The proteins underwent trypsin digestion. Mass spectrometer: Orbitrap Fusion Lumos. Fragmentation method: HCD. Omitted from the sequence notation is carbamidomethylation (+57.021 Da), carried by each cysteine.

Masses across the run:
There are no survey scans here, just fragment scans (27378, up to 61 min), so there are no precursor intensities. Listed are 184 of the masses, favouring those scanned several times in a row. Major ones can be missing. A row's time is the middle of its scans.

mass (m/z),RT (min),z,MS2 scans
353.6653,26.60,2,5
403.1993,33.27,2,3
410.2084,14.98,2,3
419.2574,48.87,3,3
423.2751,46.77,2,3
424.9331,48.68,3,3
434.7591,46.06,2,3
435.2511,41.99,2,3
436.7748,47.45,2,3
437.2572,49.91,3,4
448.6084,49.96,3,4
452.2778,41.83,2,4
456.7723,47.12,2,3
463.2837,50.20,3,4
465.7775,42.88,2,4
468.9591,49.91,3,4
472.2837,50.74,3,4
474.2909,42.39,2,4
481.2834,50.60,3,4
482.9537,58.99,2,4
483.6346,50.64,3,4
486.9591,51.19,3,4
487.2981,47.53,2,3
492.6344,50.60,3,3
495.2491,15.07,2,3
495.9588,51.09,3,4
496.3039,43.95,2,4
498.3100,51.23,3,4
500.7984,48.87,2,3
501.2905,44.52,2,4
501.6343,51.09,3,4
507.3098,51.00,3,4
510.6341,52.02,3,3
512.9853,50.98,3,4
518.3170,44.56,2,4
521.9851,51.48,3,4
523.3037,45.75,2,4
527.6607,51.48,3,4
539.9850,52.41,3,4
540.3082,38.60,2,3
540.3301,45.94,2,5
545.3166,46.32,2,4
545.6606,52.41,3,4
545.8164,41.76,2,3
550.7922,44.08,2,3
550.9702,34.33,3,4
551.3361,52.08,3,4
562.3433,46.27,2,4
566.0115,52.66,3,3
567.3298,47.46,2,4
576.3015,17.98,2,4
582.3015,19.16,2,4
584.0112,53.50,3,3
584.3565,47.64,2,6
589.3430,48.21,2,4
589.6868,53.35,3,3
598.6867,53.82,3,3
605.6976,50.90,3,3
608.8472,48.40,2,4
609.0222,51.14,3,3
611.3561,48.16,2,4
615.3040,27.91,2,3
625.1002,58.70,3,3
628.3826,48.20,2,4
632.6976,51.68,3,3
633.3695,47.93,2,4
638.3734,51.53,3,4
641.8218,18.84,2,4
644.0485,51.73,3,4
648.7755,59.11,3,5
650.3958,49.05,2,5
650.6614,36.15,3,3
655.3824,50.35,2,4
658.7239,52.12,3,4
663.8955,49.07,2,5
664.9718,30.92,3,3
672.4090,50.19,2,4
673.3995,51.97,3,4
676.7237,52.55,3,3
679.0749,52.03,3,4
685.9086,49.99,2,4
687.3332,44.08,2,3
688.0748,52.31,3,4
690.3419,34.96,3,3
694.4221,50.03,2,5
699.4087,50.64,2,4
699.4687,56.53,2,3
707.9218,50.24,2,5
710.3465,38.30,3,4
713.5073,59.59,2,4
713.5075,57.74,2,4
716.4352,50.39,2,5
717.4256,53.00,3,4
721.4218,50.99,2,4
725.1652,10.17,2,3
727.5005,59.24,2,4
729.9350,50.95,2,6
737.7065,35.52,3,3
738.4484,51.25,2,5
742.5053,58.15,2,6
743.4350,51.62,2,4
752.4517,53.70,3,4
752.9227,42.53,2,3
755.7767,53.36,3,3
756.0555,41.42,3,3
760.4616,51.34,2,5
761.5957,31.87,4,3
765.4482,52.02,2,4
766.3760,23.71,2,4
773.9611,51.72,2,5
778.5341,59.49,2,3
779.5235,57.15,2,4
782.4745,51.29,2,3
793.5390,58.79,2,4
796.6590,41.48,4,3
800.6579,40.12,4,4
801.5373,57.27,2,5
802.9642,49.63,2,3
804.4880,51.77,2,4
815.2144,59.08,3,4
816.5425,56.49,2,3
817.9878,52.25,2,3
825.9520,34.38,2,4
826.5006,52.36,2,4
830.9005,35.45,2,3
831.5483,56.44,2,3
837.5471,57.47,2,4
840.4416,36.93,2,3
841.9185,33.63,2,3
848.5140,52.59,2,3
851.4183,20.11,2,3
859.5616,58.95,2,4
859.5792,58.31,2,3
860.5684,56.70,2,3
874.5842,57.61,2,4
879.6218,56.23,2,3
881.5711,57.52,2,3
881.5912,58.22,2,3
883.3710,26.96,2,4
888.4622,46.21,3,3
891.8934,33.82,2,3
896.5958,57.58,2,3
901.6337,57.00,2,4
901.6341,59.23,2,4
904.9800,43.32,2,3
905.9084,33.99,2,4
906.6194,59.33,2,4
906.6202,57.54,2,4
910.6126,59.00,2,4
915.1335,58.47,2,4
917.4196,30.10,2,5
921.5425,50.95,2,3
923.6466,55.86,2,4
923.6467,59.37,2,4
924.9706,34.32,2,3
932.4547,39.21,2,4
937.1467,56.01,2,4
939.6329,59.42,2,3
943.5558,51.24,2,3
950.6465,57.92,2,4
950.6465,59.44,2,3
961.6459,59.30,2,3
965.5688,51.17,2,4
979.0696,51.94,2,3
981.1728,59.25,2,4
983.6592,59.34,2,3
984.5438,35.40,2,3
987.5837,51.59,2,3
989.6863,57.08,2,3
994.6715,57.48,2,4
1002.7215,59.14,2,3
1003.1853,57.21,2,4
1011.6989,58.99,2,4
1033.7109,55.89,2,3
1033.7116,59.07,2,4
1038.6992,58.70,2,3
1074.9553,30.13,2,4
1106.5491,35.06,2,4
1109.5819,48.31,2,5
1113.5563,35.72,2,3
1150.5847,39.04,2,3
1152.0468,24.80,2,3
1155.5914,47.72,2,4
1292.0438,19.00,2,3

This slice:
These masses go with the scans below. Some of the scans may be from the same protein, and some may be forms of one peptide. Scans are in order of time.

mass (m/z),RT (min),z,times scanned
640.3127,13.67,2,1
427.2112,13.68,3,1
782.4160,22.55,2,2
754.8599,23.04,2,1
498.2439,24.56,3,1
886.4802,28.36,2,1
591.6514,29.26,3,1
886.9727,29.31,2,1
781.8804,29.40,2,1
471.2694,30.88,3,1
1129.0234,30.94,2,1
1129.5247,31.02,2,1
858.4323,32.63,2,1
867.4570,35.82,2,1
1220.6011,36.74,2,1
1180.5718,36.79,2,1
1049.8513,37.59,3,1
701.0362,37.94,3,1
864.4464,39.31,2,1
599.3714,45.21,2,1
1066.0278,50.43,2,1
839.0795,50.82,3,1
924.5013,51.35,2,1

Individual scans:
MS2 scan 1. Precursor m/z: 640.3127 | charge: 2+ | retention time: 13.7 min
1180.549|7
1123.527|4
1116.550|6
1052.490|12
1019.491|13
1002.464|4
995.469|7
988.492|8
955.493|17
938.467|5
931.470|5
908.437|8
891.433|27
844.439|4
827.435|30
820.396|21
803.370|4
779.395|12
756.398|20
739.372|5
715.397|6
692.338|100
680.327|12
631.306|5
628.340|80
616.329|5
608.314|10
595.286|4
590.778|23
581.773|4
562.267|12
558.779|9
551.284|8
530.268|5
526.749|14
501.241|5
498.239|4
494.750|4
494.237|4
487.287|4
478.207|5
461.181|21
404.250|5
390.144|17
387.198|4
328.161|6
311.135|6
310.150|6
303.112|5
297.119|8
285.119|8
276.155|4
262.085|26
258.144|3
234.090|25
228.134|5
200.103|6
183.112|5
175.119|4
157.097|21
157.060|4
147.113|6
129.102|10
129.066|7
ID: VGAGSEVEM[Oxidation]KEK, probability 0.99
Marked peaks: 129.10 [a(2)], 147.11 [y(1)], 157.10 [b(2)], 228.13 [b(3)], 258.14 [y(2)-H2O], 276.16 [y(2)], 404.25 [y(3)], 487.29 [y(4)-CH4SO], 494.75 [y(9)-CH4SO(2+)], 498.24 [y(8)(2+)], 526.75 [y(9)(2+)], 530.27 [y(10)-CH4SO(2+)], 551.28 [y(4)], 558.78 [y(11)-CH4SO(2+)], 562.27 [y(10)(2+)], 581.77 [y(11)-H2O(2+)], 590.78 [y(11)(2+)], 608.31 [prec-CH4SO(2+)], 616.33 [y(5)-CH4SO], 631.31 [prec-H2O(2+)], 680.33 [y(5)], 715.40 [y(6)-CH4SO], 779.40 [y(6)], 844.44 [y(7)-CH4SO], 908.44 [y(7)], 931.47 [y(8)-CH4SO], 988.49 [y(9)-CH4SO], 995.47 [y(8)], 1052.49 [y(9)], 1116.55 [y(11)-CH4SO], 1123.53 [y(10)], 1180.55 [y(11)]

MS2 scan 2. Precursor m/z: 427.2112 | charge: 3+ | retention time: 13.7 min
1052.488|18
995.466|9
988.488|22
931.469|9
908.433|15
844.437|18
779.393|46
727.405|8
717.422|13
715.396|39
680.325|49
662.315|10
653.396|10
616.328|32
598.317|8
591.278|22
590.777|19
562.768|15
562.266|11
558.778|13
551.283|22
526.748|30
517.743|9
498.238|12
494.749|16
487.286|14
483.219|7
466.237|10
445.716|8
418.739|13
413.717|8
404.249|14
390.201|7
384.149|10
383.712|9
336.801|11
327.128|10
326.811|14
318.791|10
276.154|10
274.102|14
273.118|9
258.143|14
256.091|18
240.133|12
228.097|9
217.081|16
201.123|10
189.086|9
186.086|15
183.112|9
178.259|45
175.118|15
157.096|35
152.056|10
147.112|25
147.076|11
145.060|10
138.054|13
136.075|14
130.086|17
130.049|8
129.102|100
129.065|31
The same neutral mass as scan 1, at another charge and at about the same time. The peaks in common include that scan's y(6), y(7), y(8), y(8)(2+), y(9), y(9)(2+), y(10)(2+) and y(11)(2+).
ID: VGAGSEVEM[Oxidation]KEK, probability 0.99
Marked peaks: 129.07 [int GA], 129.10 [a(2)], 130.09 [y(1)-NH3], 145.06 [int GS], 147.11 [y(1)], 157.10 [b(2)], 186.09 [int GAG], 189.09 [int SE-CO], 217.08 [int SE], 256.09 [int GSE-H2O], 258.14 [y(2)-H2O], 273.12 [int GAGS], 274.10 [int GSE], 276.15 [y(2)], 390.20 [y(6)(2+)], 404.25 [y(3)], 445.72 [y(7)-H2O(2+)], 466.24 [y(8)-CH4SO(2+)], 483.22 [b(6)-H2O], 487.29 [y(4)-CH4SO], 494.75 [y(9)-CH4SO(2+)], 498.24 [y(8)(2+)], 517.74 [y(9)-H2O(2+)], 526.75 [y(9)(2+)], 551.28 [y(4)], 558.78 [y(11)-CH4SO(2+)], 562.27 [y(10)(2+)], 590.78 [y(11)(2+)], 591.28 [y(11)(2+) M+1], 616.33 [y(5)-CH4SO], 662.32 [y(5)-H2O], 680.33 [y(5)], 715.40 [y(6)-CH4SO], 779.39 [y(6)], 844.44 [y(7)-CH4SO], 908.43 [y(7)], 931.47 [y(8)-CH4SO], 988.49 [y(9)-CH4SO], 995.47 [y(8)], 1052.49 [y(9)]

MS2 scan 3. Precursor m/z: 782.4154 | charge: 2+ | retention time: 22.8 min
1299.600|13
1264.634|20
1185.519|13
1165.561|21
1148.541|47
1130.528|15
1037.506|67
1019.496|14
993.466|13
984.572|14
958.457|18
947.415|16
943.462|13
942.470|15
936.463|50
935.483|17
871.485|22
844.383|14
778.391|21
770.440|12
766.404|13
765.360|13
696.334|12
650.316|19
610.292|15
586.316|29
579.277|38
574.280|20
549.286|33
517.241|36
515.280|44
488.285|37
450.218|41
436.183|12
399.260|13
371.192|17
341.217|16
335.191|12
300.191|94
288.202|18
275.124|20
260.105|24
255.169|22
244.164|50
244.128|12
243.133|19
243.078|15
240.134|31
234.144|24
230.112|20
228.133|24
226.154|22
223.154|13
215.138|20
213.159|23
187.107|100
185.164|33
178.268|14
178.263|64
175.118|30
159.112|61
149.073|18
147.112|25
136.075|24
ID: SVIVQTGTTQVDTSK, probability 0.99
Marked peaks: 147.11 [y(1)], 159.11 [a(2)], 187.11 [b(2)], 234.14 [y(2)], 300.19 [b(3)], 335.19 [y(3)], 341.22 [int IVQ], 399.26 [b(4)], 450.22 [y(4)], 549.29 [y(5)], 574.28 [y(11)-H2O(2+)], 778.39 [y(7)], 936.46 [y(9)], 1019.50 [y(10)-H2O], 1037.51 [y(10)], 1148.54 [y(11)-NH3], 1165.56 [y(11)], 1264.63 [y(12)]

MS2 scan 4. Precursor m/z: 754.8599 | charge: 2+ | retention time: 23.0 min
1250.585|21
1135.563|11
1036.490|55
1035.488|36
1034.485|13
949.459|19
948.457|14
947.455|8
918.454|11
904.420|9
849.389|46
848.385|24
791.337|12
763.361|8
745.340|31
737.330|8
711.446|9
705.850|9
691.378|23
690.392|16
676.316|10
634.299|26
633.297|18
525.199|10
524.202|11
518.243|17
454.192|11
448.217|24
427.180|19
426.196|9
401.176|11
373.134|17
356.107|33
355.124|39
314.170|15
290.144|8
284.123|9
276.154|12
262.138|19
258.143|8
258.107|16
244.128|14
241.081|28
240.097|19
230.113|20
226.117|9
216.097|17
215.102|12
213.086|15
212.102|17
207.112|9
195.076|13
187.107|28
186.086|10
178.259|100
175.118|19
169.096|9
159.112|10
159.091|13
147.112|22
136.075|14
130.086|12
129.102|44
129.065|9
ID: VDFDKIDSAP[Oxidation]EEK, probability 0.40
Marked peaks: 129.10 [y(1)-H2O], 130.09 [y(1)-NH3], 147.11 [y(1)], 187.11 [a(2)], 215.10 [b(2)], 258.14 [y(2)-H2O], 276.15 [y(2)], 518.24 [y(4)], 676.32 [y(6)], 791.34 [y(7)], 904.42 [y(8)]

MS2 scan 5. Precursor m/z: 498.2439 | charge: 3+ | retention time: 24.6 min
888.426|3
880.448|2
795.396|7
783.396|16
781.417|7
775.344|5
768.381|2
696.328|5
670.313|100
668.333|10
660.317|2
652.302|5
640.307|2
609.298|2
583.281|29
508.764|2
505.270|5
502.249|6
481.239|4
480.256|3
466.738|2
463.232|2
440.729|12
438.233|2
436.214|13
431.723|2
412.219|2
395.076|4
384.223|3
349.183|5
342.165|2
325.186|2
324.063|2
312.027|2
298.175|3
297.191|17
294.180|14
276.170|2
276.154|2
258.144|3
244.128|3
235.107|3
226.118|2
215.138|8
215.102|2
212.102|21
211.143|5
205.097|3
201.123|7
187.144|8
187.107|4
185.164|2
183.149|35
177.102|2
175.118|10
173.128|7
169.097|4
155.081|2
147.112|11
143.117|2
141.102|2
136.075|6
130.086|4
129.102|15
ID: VDFDKIDSAPEEK, probability 0.90
Marked peaks: 129.10 [y(1)-H2O], 130.09 [y(1)-NH3], 147.11 [y(1)], 187.11 [a(2)], 215.10 [b(2)], 258.14 [y(2)-H2O], 276.15 [y(2)], 502.25 [y(4)], 508.76 [y(9)(2+)], 660.32 [y(6)], 775.34 [y(7)], 888.43 [y(8)]
Likely co-fragmented peptide: GGPISFSSSR (2+), giving 175.12 [y(1)], 212.10 [b(3)], 325.19 [b(4)], 349.18 [y(3)], 412.22 [b(5)], 436.21 [y(4)], 583.28 [y(5)], 670.31 [y(6)], 783.40 [y(7)], 880.45 [y(8)]

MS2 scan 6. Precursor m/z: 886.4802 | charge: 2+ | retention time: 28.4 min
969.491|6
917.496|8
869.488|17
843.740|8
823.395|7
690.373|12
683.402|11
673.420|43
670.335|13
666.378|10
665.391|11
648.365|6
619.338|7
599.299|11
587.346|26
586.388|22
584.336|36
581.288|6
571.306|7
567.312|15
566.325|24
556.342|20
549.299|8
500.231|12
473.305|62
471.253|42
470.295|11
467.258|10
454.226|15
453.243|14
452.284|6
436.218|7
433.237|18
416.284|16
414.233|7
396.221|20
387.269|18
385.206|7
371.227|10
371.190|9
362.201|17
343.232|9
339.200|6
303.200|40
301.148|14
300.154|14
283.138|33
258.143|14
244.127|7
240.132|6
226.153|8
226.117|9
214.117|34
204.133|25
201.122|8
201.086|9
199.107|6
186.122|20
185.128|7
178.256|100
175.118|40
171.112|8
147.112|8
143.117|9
ID: KLAEENGINIASVAGTGK, probability 0.90
Marked peaks: 147.11 [y(1)], 186.12 [y(2)-H2O], 204.13 [y(2)], 362.20 [y(4)], 433.24 [y(5)], 571.31 [b(5)], 619.34 [y(7)], 690.37 [y(8)], 917.50 [y(10)], 969.49 [b(9)]

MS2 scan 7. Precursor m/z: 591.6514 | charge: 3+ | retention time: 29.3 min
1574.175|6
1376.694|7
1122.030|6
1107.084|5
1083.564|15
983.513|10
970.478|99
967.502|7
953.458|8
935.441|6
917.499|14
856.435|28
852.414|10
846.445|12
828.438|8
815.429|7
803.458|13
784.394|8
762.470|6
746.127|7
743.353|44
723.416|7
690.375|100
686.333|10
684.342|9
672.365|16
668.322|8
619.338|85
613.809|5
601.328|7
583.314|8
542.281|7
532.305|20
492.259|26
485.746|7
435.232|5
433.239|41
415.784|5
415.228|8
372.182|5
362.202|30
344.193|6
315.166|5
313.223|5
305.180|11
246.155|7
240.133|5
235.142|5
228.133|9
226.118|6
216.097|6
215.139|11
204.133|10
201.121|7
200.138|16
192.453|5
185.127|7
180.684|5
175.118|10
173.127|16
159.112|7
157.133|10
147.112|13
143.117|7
Relative to scan 6, this peptide measures about 0.99 Da heavier. Shared peaks include scan 6's y(1), y(2), y(4), y(5), y(7), y(8) and y(10). Moved by the same mass: scan 6's b(9) to 970.48.
ID: KLAEEN[Deamidated]GINIASVAGTGK, probability 0.98
Marked peaks: 147.11 [y(1)], 157.13 [int LA-CO], 185.13 [int LA], 200.14 [int IN-CO], 204.13 [y(2)], 216.10 [int GTG], 228.13 [int IN], 305.18 [y(3)], 313.22 [b(3)], 315.17 [int SVAG], 344.19 [y(4)-H2O], 362.20 [y(4)], 372.18 [b(7)(2+)], 415.23 [y(5)-H2O], 433.24 [y(5)], 485.75 [b(9)(2+)], 532.31 [y(6)], 542.28 [b(10)(2+)], 601.33 [y(7)-H2O], 619.34 [y(7)], 668.32 [b(6)-H2O], 672.37 [y(8)-H2O], 686.33 [b(6)], 690.38 [y(8)], 743.35 [b(7)], 803.46 [y(9)], 828.44 [a(8)], 856.44 [b(8)], 917.50 [y(10)], 953.46 [b(9)-NH3], 970.48 [b(9)], 1083.56 [b(10)]

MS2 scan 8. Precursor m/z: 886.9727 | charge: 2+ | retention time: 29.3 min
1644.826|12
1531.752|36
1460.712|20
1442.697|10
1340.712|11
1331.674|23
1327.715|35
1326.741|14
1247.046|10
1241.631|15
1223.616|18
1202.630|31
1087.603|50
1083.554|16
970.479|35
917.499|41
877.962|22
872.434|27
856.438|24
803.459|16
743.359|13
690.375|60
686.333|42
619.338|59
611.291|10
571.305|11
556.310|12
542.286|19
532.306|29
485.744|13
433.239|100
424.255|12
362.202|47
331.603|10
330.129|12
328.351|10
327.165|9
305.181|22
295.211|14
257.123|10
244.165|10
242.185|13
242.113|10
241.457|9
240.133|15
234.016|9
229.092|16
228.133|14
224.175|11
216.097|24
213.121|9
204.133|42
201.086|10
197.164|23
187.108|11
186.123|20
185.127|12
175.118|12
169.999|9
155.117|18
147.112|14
The same neutral mass as scan 7, in a different charge state and at about the same time. Shared peaks include scan 7's y(3), y(4), y(5), y(6), y(7), y(8), y(9) and y(10).
ID: KLAEEN[Deamidated]GINIASVAGTGK, probability 0.99
Marked peaks: 147.11 [y(1)], 185.13 [int LA], 186.12 [y(2)-H2O], 187.11 [y(2)-NH3], 201.09 [int AE], 204.13 [y(2)], 216.10 [int GTG], 224.18 [b(2)-H2O], 228.13 [int IN], 242.19 [b(2)], 295.21 [b(3)-H2O], 305.18 [y(3)], 330.13 [int AEE], 362.20 [y(4)], 424.26 [b(4)-H2O], 433.24 [y(5)], 485.74 [b(9)(2+)], 532.31 [y(6)], 542.29 [b(10)(2+)], 571.31 [b(5)], 619.34 [y(7)], 686.33 [b(6)], 690.38 [y(8)], 743.36 [b(7)], 803.46 [y(9)], 856.44 [b(8)], 877.96 [prec-H2O(2+)], 917.50 [y(10)], 970.48 [b(9)], 1083.55 [b(10)], 1087.60 [y(12)], 1202.63 [y(13)], 1223.62 [b(12)-H2O], 1241.63 [b(12)], 1331.67 [y(14)], 1442.70 [y(15)-H2O], 1460.71 [y(15)], 1531.75 [y(16)], 1644.83 [y(17)]

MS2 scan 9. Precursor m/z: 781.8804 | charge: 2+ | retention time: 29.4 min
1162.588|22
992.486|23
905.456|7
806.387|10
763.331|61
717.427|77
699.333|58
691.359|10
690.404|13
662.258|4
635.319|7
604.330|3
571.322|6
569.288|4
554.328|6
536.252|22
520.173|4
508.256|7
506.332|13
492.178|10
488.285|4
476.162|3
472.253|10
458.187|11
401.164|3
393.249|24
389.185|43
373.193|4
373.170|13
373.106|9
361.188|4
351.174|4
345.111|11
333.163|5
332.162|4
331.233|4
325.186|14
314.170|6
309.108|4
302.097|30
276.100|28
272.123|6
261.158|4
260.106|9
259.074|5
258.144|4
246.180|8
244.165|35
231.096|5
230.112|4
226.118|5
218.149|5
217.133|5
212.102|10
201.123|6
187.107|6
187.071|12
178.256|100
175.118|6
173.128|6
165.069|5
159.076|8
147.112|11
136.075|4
ID: DADVGISVDSGTDIAK, probability 0.99
Marked peaks: 147.11 [y(1)], 159.08 [a(2)], 187.07 [b(2)], 201.12 [y(2)-NH3], 218.15 [y(2)], 302.10 [b(3)], 331.23 [y(3)], 373.17 [a(4)], 401.16 [b(4)], 458.19 [b(5)], 604.33 [y(6)], 691.36 [y(7)], 806.39 [y(8)], 905.46 [y(9)], 992.49 [y(10)], 1162.59 [y(12)]

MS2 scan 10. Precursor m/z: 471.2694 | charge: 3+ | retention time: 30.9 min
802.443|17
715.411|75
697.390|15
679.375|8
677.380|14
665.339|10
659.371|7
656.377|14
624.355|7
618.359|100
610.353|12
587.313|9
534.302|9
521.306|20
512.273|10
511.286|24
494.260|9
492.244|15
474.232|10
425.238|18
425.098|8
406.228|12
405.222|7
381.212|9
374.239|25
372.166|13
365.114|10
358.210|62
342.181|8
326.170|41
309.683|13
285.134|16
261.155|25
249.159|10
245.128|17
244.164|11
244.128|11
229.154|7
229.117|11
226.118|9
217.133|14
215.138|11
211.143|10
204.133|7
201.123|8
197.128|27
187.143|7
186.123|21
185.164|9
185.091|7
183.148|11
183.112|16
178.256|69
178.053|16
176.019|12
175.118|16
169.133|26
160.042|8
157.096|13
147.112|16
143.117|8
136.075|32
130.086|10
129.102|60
ID: GKPVEVSPPFLGGK, probability 0.99
Marked peaks: 129.10 [y(1)-H2O], 130.09 [y(1)-NH3], 147.11 [y(1)], 157.10 [int SP-CO], 169.13 [int PV-CO], 183.11 [b(4)-NH3(2+)], 185.09 [int SP], 186.12 [b(2)], 197.13 [int PV], 201.12 [int VE-CO], 204.13 [y(2)], 217.13 [int PF-CO], 229.12 [int VE], 244.13 [y(3)-NH3], 245.13 [int PF], 261.16 [y(3)], 309.68 [y(6)(2+)], 326.17 [int PVE], 342.18 [int PPF], 358.21 [y(7)(2+)], 374.24 [y(4)], 381.21 [int VSPP], 425.24 [int PVEV], 494.26 [b(5)-NH3], 511.29 [b(5)], 512.27 [int PVEVS], 521.31 [y(5)], 610.35 [b(6)], 618.36 [y(6)], 679.38 [b(7)-H2O], 697.39 [b(7)], 715.41 [y(7)], 802.44 [y(8)]

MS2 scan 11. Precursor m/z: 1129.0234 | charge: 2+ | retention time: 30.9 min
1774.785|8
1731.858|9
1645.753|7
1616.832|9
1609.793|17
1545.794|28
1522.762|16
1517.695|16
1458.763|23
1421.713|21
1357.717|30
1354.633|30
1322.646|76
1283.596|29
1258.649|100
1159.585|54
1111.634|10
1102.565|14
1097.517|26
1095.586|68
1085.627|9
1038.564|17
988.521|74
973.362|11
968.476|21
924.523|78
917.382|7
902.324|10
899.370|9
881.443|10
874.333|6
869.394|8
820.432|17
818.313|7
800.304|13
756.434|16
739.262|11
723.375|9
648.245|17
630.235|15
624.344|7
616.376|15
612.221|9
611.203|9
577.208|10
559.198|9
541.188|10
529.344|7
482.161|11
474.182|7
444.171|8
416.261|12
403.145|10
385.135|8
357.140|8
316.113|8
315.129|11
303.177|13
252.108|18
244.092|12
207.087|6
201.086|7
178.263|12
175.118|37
ID: SSSAEDASTVYGNPAGM[Oxidation]SLLQR, probability 0.99
Marked peaks: 175.12 [y(1)], 244.09 [b(3)-H2O], 303.18 [y(2)], 315.13 [b(4)-H2O], 316.11 [int AED], 403.15 [int SAED], 416.26 [y(3)], 444.17 [b(5)-H2O], 529.34 [y(4)], 559.20 [b(6)-H2O], 577.21 [b(6)], 616.38 [y(5)], 630.24 [b(7)-H2O], 648.25 [b(7)], 756.43 [y(7)-CH4SO], 818.31 [b(9)-H2O], 820.43 [y(7)], 917.38 [b(10)-H2O], 924.52 [y(9)-CH4SO], 988.52 [y(9)], 1038.56 [y(10)-CH4SO], 1095.59 [y(11)-CH4SO], 1102.57 [y(10)], 1159.59 [y(11)], 1258.65 [y(12)-CH4SO], 1322.65 [y(12)], 1357.72 [y(13)-CH4SO], 1421.71 [y(13)], 1458.76 [y(14)-CH4SO], 1522.76 [y(14)], 1545.79 [y(15)-CH4SO], 1609.79 [y(15)], 1616.83 [y(16)-CH4SO], 1731.86 [y(17)-CH4SO]

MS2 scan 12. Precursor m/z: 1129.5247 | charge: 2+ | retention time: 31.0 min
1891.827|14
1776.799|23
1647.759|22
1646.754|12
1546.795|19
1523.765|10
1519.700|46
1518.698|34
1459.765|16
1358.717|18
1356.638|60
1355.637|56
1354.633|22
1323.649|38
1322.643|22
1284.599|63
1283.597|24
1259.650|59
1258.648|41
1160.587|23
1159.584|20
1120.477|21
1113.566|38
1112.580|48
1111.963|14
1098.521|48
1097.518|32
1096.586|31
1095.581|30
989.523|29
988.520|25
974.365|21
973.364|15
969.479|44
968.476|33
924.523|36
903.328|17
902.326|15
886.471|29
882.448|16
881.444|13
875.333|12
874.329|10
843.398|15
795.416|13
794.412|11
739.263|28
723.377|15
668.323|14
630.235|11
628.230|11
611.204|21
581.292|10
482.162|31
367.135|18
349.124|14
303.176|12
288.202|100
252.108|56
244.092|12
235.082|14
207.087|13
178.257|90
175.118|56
ID: SSSAEDASTVYGNPAGM[Oxidation]SLLQR at M+1, probability 0.60
Marked peaks: 175.12 [y(1)], 244.09 [b(3)-H2O], 303.18 [y(2)], 630.24 [b(7)-H2O], 924.52 [y(9)-CH4SO], 988.52 [y(9)], 989.52 [y(9) M+1], 1095.58 [y(11)-CH4SO], 1096.59 [y(11)-CH4SO M+1], 1159.58 [y(11)], 1160.59 [y(11) M+1], 1258.65 [y(12)-CH4SO], 1259.65 [y(12)-CH4SO M+1], 1322.64 [y(12)], 1323.65 [y(12) M+1]

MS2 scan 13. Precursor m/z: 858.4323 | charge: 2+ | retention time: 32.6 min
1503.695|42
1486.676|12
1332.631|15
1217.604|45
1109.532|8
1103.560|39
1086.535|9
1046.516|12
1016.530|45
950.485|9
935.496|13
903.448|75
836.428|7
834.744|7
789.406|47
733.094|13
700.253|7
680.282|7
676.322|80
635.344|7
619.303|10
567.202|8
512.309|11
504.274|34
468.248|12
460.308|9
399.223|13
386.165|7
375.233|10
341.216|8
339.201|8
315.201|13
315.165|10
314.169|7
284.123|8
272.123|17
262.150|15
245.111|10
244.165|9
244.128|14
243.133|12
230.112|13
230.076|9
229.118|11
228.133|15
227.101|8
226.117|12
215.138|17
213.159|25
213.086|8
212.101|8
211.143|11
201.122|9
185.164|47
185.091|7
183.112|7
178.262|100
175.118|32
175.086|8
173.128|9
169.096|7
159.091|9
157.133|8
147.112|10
ID: LVGNDNSLNIGDEISR, probability 0.99
Marked peaks: 173.13 [int SL-CO], 175.12 [y(1)], 183.11 [int SL-H2O], 185.16 [a(2)], 201.12 [int SL], 213.16 [b(2)], 215.14 [int EI-CO], 228.13 [int LN], 230.08 [int ND], 243.13 [int EI], 262.15 [y(2)], 315.17 [int NSL], 341.22 [int LNI], 375.23 [y(3)], 386.17 [int VGND], 504.27 [y(4)], 619.30 [y(5)], 676.32 [y(6)], 789.41 [y(7)], 903.45 [y(8)], 1016.53 [y(9)], 1086.54 [y(10)-NH3], 1103.56 [y(10)], 1217.60 [y(11)], 1332.63 [y(12)], 1486.68 [y(14)-NH3], 1503.70 [y(14)]

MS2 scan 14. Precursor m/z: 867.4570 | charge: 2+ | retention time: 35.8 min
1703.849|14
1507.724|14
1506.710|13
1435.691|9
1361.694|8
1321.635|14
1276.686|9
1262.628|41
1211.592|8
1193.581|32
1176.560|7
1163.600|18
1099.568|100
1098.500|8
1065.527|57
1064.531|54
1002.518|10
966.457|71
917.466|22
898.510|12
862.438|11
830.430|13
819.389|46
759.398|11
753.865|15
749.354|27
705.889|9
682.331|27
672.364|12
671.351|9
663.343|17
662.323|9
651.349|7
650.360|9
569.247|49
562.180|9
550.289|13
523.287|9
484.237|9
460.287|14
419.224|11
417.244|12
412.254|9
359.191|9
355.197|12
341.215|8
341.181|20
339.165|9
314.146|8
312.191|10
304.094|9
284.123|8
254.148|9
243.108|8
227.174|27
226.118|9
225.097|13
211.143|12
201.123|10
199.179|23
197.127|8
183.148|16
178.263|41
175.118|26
ID: ISATVYPGGSGIVDIER, probability 0.90
Marked peaks: 175.12 [y(1)], 201.12 [b(2)], 254.15 [b(3)-H2O], 355.20 [b(4)-H2O], 359.19 [int SATV], 417.24 [y(3)], 550.29 [y(11)(2+)], 1002.52 [y(10)], 1099.57 [y(11)], 1262.63 [y(12)], 1361.69 [y(13)]
Likely co-fragmented peptide: LLANQQVFHISCFR (2+), giving 227.17 [b(2)], 412.25 [b(4)], 569.25 [y(4)], 682.33 [y(5)], 819.39 [y(6)], 966.46 [y(7)], 1065.53 [y(8)], 1193.58 [y(9)], 1321.64 [y(10)], 1435.69 [y(11)], 1506.71 [y(12)]

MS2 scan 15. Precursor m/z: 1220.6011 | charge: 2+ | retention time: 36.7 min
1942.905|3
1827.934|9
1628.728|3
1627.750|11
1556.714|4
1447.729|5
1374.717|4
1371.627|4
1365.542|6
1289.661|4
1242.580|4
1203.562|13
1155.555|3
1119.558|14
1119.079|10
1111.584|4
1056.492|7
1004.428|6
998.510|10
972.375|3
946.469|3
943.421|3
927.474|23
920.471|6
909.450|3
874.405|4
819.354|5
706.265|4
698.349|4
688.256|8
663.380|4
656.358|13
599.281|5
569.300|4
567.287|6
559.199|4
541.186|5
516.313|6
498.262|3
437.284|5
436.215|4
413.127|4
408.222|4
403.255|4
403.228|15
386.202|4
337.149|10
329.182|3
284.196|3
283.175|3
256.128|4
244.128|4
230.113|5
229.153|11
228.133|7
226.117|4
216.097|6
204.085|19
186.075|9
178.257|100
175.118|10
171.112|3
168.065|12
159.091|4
ID: LNTVASNIANAESVSSSIDQTYR, probability 0.90
Marked peaks: 175.12 [y(1)], 228.13 [b(2)], 329.18 [b(3)], 567.29 [y(4)], 569.30 [b(6)-NH3], 998.51 [b(10)], 1056.49 [y(9)], 1155.56 [y(10)], 1242.58 [y(11)], 1371.63 [y(12)], 1556.71 [y(14)], 1627.75 [y(15)]

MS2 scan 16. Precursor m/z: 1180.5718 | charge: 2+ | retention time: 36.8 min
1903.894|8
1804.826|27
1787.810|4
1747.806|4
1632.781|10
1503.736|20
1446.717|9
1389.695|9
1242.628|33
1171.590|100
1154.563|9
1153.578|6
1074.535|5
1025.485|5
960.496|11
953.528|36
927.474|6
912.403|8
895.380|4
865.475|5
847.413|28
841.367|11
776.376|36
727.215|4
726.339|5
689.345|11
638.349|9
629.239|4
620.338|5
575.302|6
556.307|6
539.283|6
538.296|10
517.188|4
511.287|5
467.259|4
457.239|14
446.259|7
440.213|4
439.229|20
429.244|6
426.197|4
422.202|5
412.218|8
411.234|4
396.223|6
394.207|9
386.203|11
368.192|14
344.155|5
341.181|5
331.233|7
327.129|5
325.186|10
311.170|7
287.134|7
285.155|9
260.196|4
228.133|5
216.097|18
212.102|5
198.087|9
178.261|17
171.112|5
ID: GLNTAVGDEGGFAPNLASNEDALK, probability 0.99
Marked peaks: 171.11 [b(2)], 198.09 [int NT-H2O], 212.10 [int PN], 216.10 [int NT], 228.13 [int LN], 260.20 [y(2)], 285.16 [b(3)], 287.13 [int NTA], 325.19 [int PNL], 331.23 [y(3)], 368.19 [b(4)-H2O], 386.20 [b(4)], 396.22 [int APNL], 429.24 [a(5)], 439.23 [b(5)-H2O], 440.21 [b(5)-NH3], 446.26 [y(4)], 457.24 [b(5)], 538.30 [b(6)-H2O], 539.28 [b(6)-NH3], 556.31 [b(6)], 575.30 [y(5)], 689.35 [y(6)], 776.38 [y(7)], 847.41 [y(8)], 960.50 [y(9)], 1074.54 [y(10)], 1153.58 [y(11)-H2O], 1154.56 [y(11)-NH3], 1171.59 [y(11)], 1242.63 [y(12)], 1389.70 [y(13)], 1446.72 [y(14)], 1503.74 [y(15)], 1632.78 [y(16)], 1747.81 [y(17)], 1787.81 [y(18)-NH3], 1804.83 [y(18)], 1903.89 [y(19)]

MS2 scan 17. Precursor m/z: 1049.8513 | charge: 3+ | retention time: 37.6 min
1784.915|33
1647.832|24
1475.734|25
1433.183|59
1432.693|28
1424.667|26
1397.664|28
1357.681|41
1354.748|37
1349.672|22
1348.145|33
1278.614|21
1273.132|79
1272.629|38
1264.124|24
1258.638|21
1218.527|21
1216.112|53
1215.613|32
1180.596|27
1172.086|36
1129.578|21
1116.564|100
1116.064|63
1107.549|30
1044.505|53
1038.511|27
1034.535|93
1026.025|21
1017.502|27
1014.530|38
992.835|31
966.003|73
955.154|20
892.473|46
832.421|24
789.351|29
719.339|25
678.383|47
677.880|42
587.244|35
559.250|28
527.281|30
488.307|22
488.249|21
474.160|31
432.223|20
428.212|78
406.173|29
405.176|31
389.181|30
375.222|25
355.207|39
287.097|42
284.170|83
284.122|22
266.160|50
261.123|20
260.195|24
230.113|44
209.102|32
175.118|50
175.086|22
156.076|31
ID: GDNFGLNAQYHFGTVGDALRPYVSGGVAHK, probability 0.90
Marked peaks: 266.16 [y(2)-H2O], 284.17 [y(2)], 287.10 [b(3)], 355.21 [y(3)], 432.22 [int NFGL], 474.16 [b(5)-NH3], 587.24 [b(6)-NH3], 677.88 [y(13)(2+)], 678.38 [y(13)(2+) M+1], 789.35 [b(8)], 892.47 [y(18)(2+)], 966.00 [y(19)(2+)], 1014.53 [y(10)], 1026.03 [y(20)-NH3(2+)], 1034.54 [y(20)(2+)], 1107.55 [y(21)-NH3(2+)], 1116.06 [y(21)(2+)], 1116.56 [y(21)(2+) M+1], 1215.61 [y(23)(2+)], 1216.11 [y(23)(2+) M+1], 1264.12 [y(24)-NH3(2+)], 1272.63 [y(24)(2+)], 1273.13 [y(24)(2+) M+1], 1354.75 [y(13)], 1357.68 [y(26)(2+)], 1432.69 [b(28)(2+)], 1433.18 [b(28)(2+) M+1]

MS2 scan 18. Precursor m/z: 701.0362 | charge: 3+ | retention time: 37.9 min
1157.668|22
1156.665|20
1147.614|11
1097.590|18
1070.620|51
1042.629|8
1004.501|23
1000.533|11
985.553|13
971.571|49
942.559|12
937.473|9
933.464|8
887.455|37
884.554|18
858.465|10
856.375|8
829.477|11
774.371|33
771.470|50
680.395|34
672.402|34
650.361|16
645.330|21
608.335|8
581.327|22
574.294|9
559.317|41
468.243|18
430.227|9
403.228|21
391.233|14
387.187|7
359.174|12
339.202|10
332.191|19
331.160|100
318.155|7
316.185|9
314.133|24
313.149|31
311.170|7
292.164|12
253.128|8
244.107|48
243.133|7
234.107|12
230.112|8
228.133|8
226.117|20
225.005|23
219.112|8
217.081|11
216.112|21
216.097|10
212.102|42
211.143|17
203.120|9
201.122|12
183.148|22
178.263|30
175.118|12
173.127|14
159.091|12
ID: AFADKLTDAAPLIEAQEAAR, probability 0.90
Marked peaks: 175.12 [y(1)], 219.11 [b(2)], 574.29 [y(5)], 645.33 [y(6)], 774.37 [y(7)], 887.46 [y(8)], 933.46 [b(9)], 1000.53 [y(9)], 1004.50 [b(10)], 1097.59 [y(10)]

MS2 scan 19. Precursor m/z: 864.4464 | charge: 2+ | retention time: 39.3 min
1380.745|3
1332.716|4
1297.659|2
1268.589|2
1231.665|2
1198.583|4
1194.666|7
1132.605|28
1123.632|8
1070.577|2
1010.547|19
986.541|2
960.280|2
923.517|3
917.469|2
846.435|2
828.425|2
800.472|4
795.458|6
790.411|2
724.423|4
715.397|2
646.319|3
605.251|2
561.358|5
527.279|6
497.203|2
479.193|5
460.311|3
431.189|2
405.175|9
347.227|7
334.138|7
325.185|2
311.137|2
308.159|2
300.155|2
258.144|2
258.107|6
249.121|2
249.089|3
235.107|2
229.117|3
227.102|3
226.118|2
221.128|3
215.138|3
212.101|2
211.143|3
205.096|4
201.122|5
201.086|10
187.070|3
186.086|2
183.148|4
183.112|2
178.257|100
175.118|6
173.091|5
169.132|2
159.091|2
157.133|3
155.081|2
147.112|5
ID: AEFGEAISQAYTITVK, probability 0.99
Marked peaks: 147.11 [y(1)], 173.09 [a(2)], 201.09 [b(2)], 258.11 [int GEA], 334.14 [int EFG], 347.23 [y(3)], 405.18 [b(4)], 460.31 [y(4)], 561.36 [y(5)], 605.25 [b(6)], 724.42 [y(6)], 795.46 [y(7)], 923.52 [y(8)], 1010.55 [y(9)], 1123.63 [y(10)], 1194.67 [y(11)]

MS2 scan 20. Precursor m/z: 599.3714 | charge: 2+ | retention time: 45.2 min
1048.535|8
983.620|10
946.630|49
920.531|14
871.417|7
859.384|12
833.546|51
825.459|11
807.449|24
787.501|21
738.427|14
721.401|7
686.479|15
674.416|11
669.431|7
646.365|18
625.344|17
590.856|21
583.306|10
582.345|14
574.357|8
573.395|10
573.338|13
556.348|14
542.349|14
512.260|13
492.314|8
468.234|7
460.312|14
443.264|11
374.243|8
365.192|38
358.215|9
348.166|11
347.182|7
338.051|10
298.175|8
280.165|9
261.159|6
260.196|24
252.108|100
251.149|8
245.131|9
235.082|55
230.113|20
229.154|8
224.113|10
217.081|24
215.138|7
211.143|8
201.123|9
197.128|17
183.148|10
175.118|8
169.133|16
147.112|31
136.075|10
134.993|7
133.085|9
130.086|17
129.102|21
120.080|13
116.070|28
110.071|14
ID: NHLFLLSLIK, probability 0.99
Marked peaks: 110.07 [H immonium], 120.08 [F immonium], 129.10 [y(1)-H2O], 130.09 [y(1)-NH3], 147.11 [y(1)], 201.12 [int LS], 224.11 [a(2)], 235.08 [b(2)-NH3], 251.15 [int HL], 252.11 [b(2)], 260.20 [y(2)], 261.16 [int LF], 347.18 [b(3)-H2O], 348.17 [b(3)-NH3], 365.19 [b(3)], 374.24 [int LFL], 460.31 [y(4)], 512.26 [b(4)], 542.35 [y(9)(2+)], 573.40 [y(5)], 590.86 [prec-NH3(2+)], 625.34 [b(5)], 686.48 [y(6)], 721.40 [b(6)-NH3], 738.43 [b(6)], 807.45 [b(7)-H2O], 825.46 [b(7)], 833.55 [y(7)], 920.53 [b(8)-H2O], 946.63 [y(8)]

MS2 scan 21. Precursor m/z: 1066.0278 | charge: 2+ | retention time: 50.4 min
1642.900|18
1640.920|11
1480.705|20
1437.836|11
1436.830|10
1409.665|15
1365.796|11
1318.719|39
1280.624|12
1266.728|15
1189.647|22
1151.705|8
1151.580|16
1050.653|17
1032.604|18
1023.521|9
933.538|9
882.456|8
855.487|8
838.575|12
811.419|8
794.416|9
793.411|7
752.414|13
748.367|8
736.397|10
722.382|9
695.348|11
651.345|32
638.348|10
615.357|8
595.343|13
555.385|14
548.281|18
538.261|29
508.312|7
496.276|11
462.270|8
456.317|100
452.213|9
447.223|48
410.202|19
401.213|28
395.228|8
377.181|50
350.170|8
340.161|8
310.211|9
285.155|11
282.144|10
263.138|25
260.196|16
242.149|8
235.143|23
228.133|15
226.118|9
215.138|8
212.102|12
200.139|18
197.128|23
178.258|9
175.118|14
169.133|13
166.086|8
ID: [Gln->pyro-Glu]-QGLQQLAEEGATQVFFPER, probability 0.99
Marked peaks: 175.12 [y(1)], 282.14 [b(3)], 401.21 [y(3)], 410.20 [b(4)], 538.26 [b(5)], 548.28 [y(4)], 651.35 [b(6)], 695.35 [y(5)], 722.38 [b(7)], 794.42 [y(6)], 1023.52 [y(8)], 1151.58 [y(10)], 1280.62 [y(11)], 1409.67 [y(12)], 1480.71 [y(13)]
Likely co-fragmented peptide: YVNIGFAVDTPDGLLVPVIK (2+), giving 260.20 [y(2)], 263.14 [b(2)], 377.18 [b(3)], 456.32 [y(4)], 555.39 [y(5)], 838.58 [y(8)], 1050.65 [y(10)], 1151.71 [y(11)], 1266.73 [y(12)], 1365.80 [y(13)], 1436.83 [y(14)], 1640.92 [y(16)]

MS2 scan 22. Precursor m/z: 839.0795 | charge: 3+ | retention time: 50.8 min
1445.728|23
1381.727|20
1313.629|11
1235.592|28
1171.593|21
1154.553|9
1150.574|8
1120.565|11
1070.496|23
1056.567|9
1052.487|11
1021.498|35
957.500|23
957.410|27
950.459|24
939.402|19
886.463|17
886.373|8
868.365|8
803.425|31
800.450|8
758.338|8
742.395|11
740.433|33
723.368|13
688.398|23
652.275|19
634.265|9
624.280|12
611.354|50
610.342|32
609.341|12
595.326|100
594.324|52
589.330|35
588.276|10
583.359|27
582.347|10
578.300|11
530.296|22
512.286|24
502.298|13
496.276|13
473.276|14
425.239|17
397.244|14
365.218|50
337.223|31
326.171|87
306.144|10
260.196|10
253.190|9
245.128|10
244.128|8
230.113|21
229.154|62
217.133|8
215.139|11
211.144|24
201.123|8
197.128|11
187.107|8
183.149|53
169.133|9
ID: SGGFM[Oxidation]GVSFAIPIDVAM[Oxidation]DVSNQLK, probability 0.99
Marked peaks: 244.13 [int GVS], 260.20 [y(2)], 306.14 [int SFA], 326.17 [int PID], 425.24 [int PIDV], 496.28 [int PIDVA], 502.30 [y(4)], 588.28 [b(7)-CH4SO], 589.33 [y(5)], 624.28 [a(7)], 634.27 [b(7)-H2O], 652.28 [b(7)], 688.40 [y(6)], 723.37 [y(13)(2+)], 803.43 [y(7)], 868.37 [b(9)-H2O], 886.37 [b(9)], 886.46 [y(8)-CH4SO], 939.40 [b(10)-H2O], 950.46 [y(8)], 957.41 [b(10)], 957.50 [y(9)-CH4SO], 1021.50 [y(9)], 1052.49 [b(11)-H2O], 1056.57 [y(10)-CH4SO], 1070.50 [b(11)], 1120.57 [y(10)], 1171.59 [y(11)-CH4SO], 1235.59 [y(11)], 1381.73 [y(13)-CH4SO], 1445.73 [y(13)]

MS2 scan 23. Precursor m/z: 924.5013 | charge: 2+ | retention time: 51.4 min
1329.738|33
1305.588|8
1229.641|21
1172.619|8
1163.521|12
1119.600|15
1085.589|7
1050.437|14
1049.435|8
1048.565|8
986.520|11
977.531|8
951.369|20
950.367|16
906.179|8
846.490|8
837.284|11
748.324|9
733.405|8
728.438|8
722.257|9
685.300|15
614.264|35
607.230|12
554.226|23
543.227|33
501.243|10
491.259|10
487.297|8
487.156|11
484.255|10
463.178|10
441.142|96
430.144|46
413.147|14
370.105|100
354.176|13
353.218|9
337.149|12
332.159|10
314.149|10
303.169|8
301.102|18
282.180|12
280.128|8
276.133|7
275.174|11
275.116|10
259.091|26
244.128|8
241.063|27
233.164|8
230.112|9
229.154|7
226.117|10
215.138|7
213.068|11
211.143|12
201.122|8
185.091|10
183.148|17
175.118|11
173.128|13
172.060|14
ID: SLGGGFPIAAMLTTEALAK, probability 0.90
Marked peaks: 173.13 [a(2)], 201.12 [b(2)], 354.18 [b(5)-H2O], 501.24 [b(6)-H2O], 733.41 [y(7)], 846.49 [y(8)], 977.53 [y(9)], 1048.57 [y(10)], 1119.60 [y(11)], 1329.74 [y(13)]

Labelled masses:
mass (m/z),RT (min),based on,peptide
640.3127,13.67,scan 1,VGAGSEVEM[Oxidation]KEK
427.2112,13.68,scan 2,VGAGSEVEM[Oxidation]KEK
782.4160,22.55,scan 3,SVIVQTGTTQVDTSK
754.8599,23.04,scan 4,VDFDKIDSAP[Oxidation]EEK (only a guess)
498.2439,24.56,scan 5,VDFDKIDSAPEEK
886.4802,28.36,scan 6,KLAEENGINIASVAGTGK
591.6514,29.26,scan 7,KLAEEN[Deamidated]GINIASVAGTGK
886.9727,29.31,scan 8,KLAEEN[Deamidated]GINIASVAGTGK
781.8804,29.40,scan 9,DADVGISVDSGTDIAK
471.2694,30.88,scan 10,GKPVEVSPPFLGGK
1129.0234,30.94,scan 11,SSSAEDASTVYGNPAGM[Oxidation]SLLQR
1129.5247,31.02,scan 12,SSSAEDASTVYGNPAGM[Oxidation]SLLQR at M+1 (uncertain)
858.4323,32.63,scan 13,LVGNDNSLNIGDEISR
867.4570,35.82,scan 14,ISATVYPGGSGIVDIER
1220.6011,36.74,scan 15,LNTVASNIANAESVSSSIDQTYR
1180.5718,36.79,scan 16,GLNTAVGDEGGFAPNLASNEDALK
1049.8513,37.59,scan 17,GDNFGLNAQYHFGTVGDALRPYVSGGVAHK
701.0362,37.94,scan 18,AFADKLTDAAPLIEAQEAAR
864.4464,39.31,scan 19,AEFGEAISQAYTITVK
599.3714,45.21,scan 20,NHLFLLSLIK
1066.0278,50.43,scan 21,[Gln->pyro-Glu]-QGLQQLAEEGATQVFFPER
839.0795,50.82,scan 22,SGGFM[Oxidation]GVSFAIPIDVAM[Oxidation]DVSNQLK
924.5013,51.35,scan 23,SLGGGFPIAAMLTTEALAK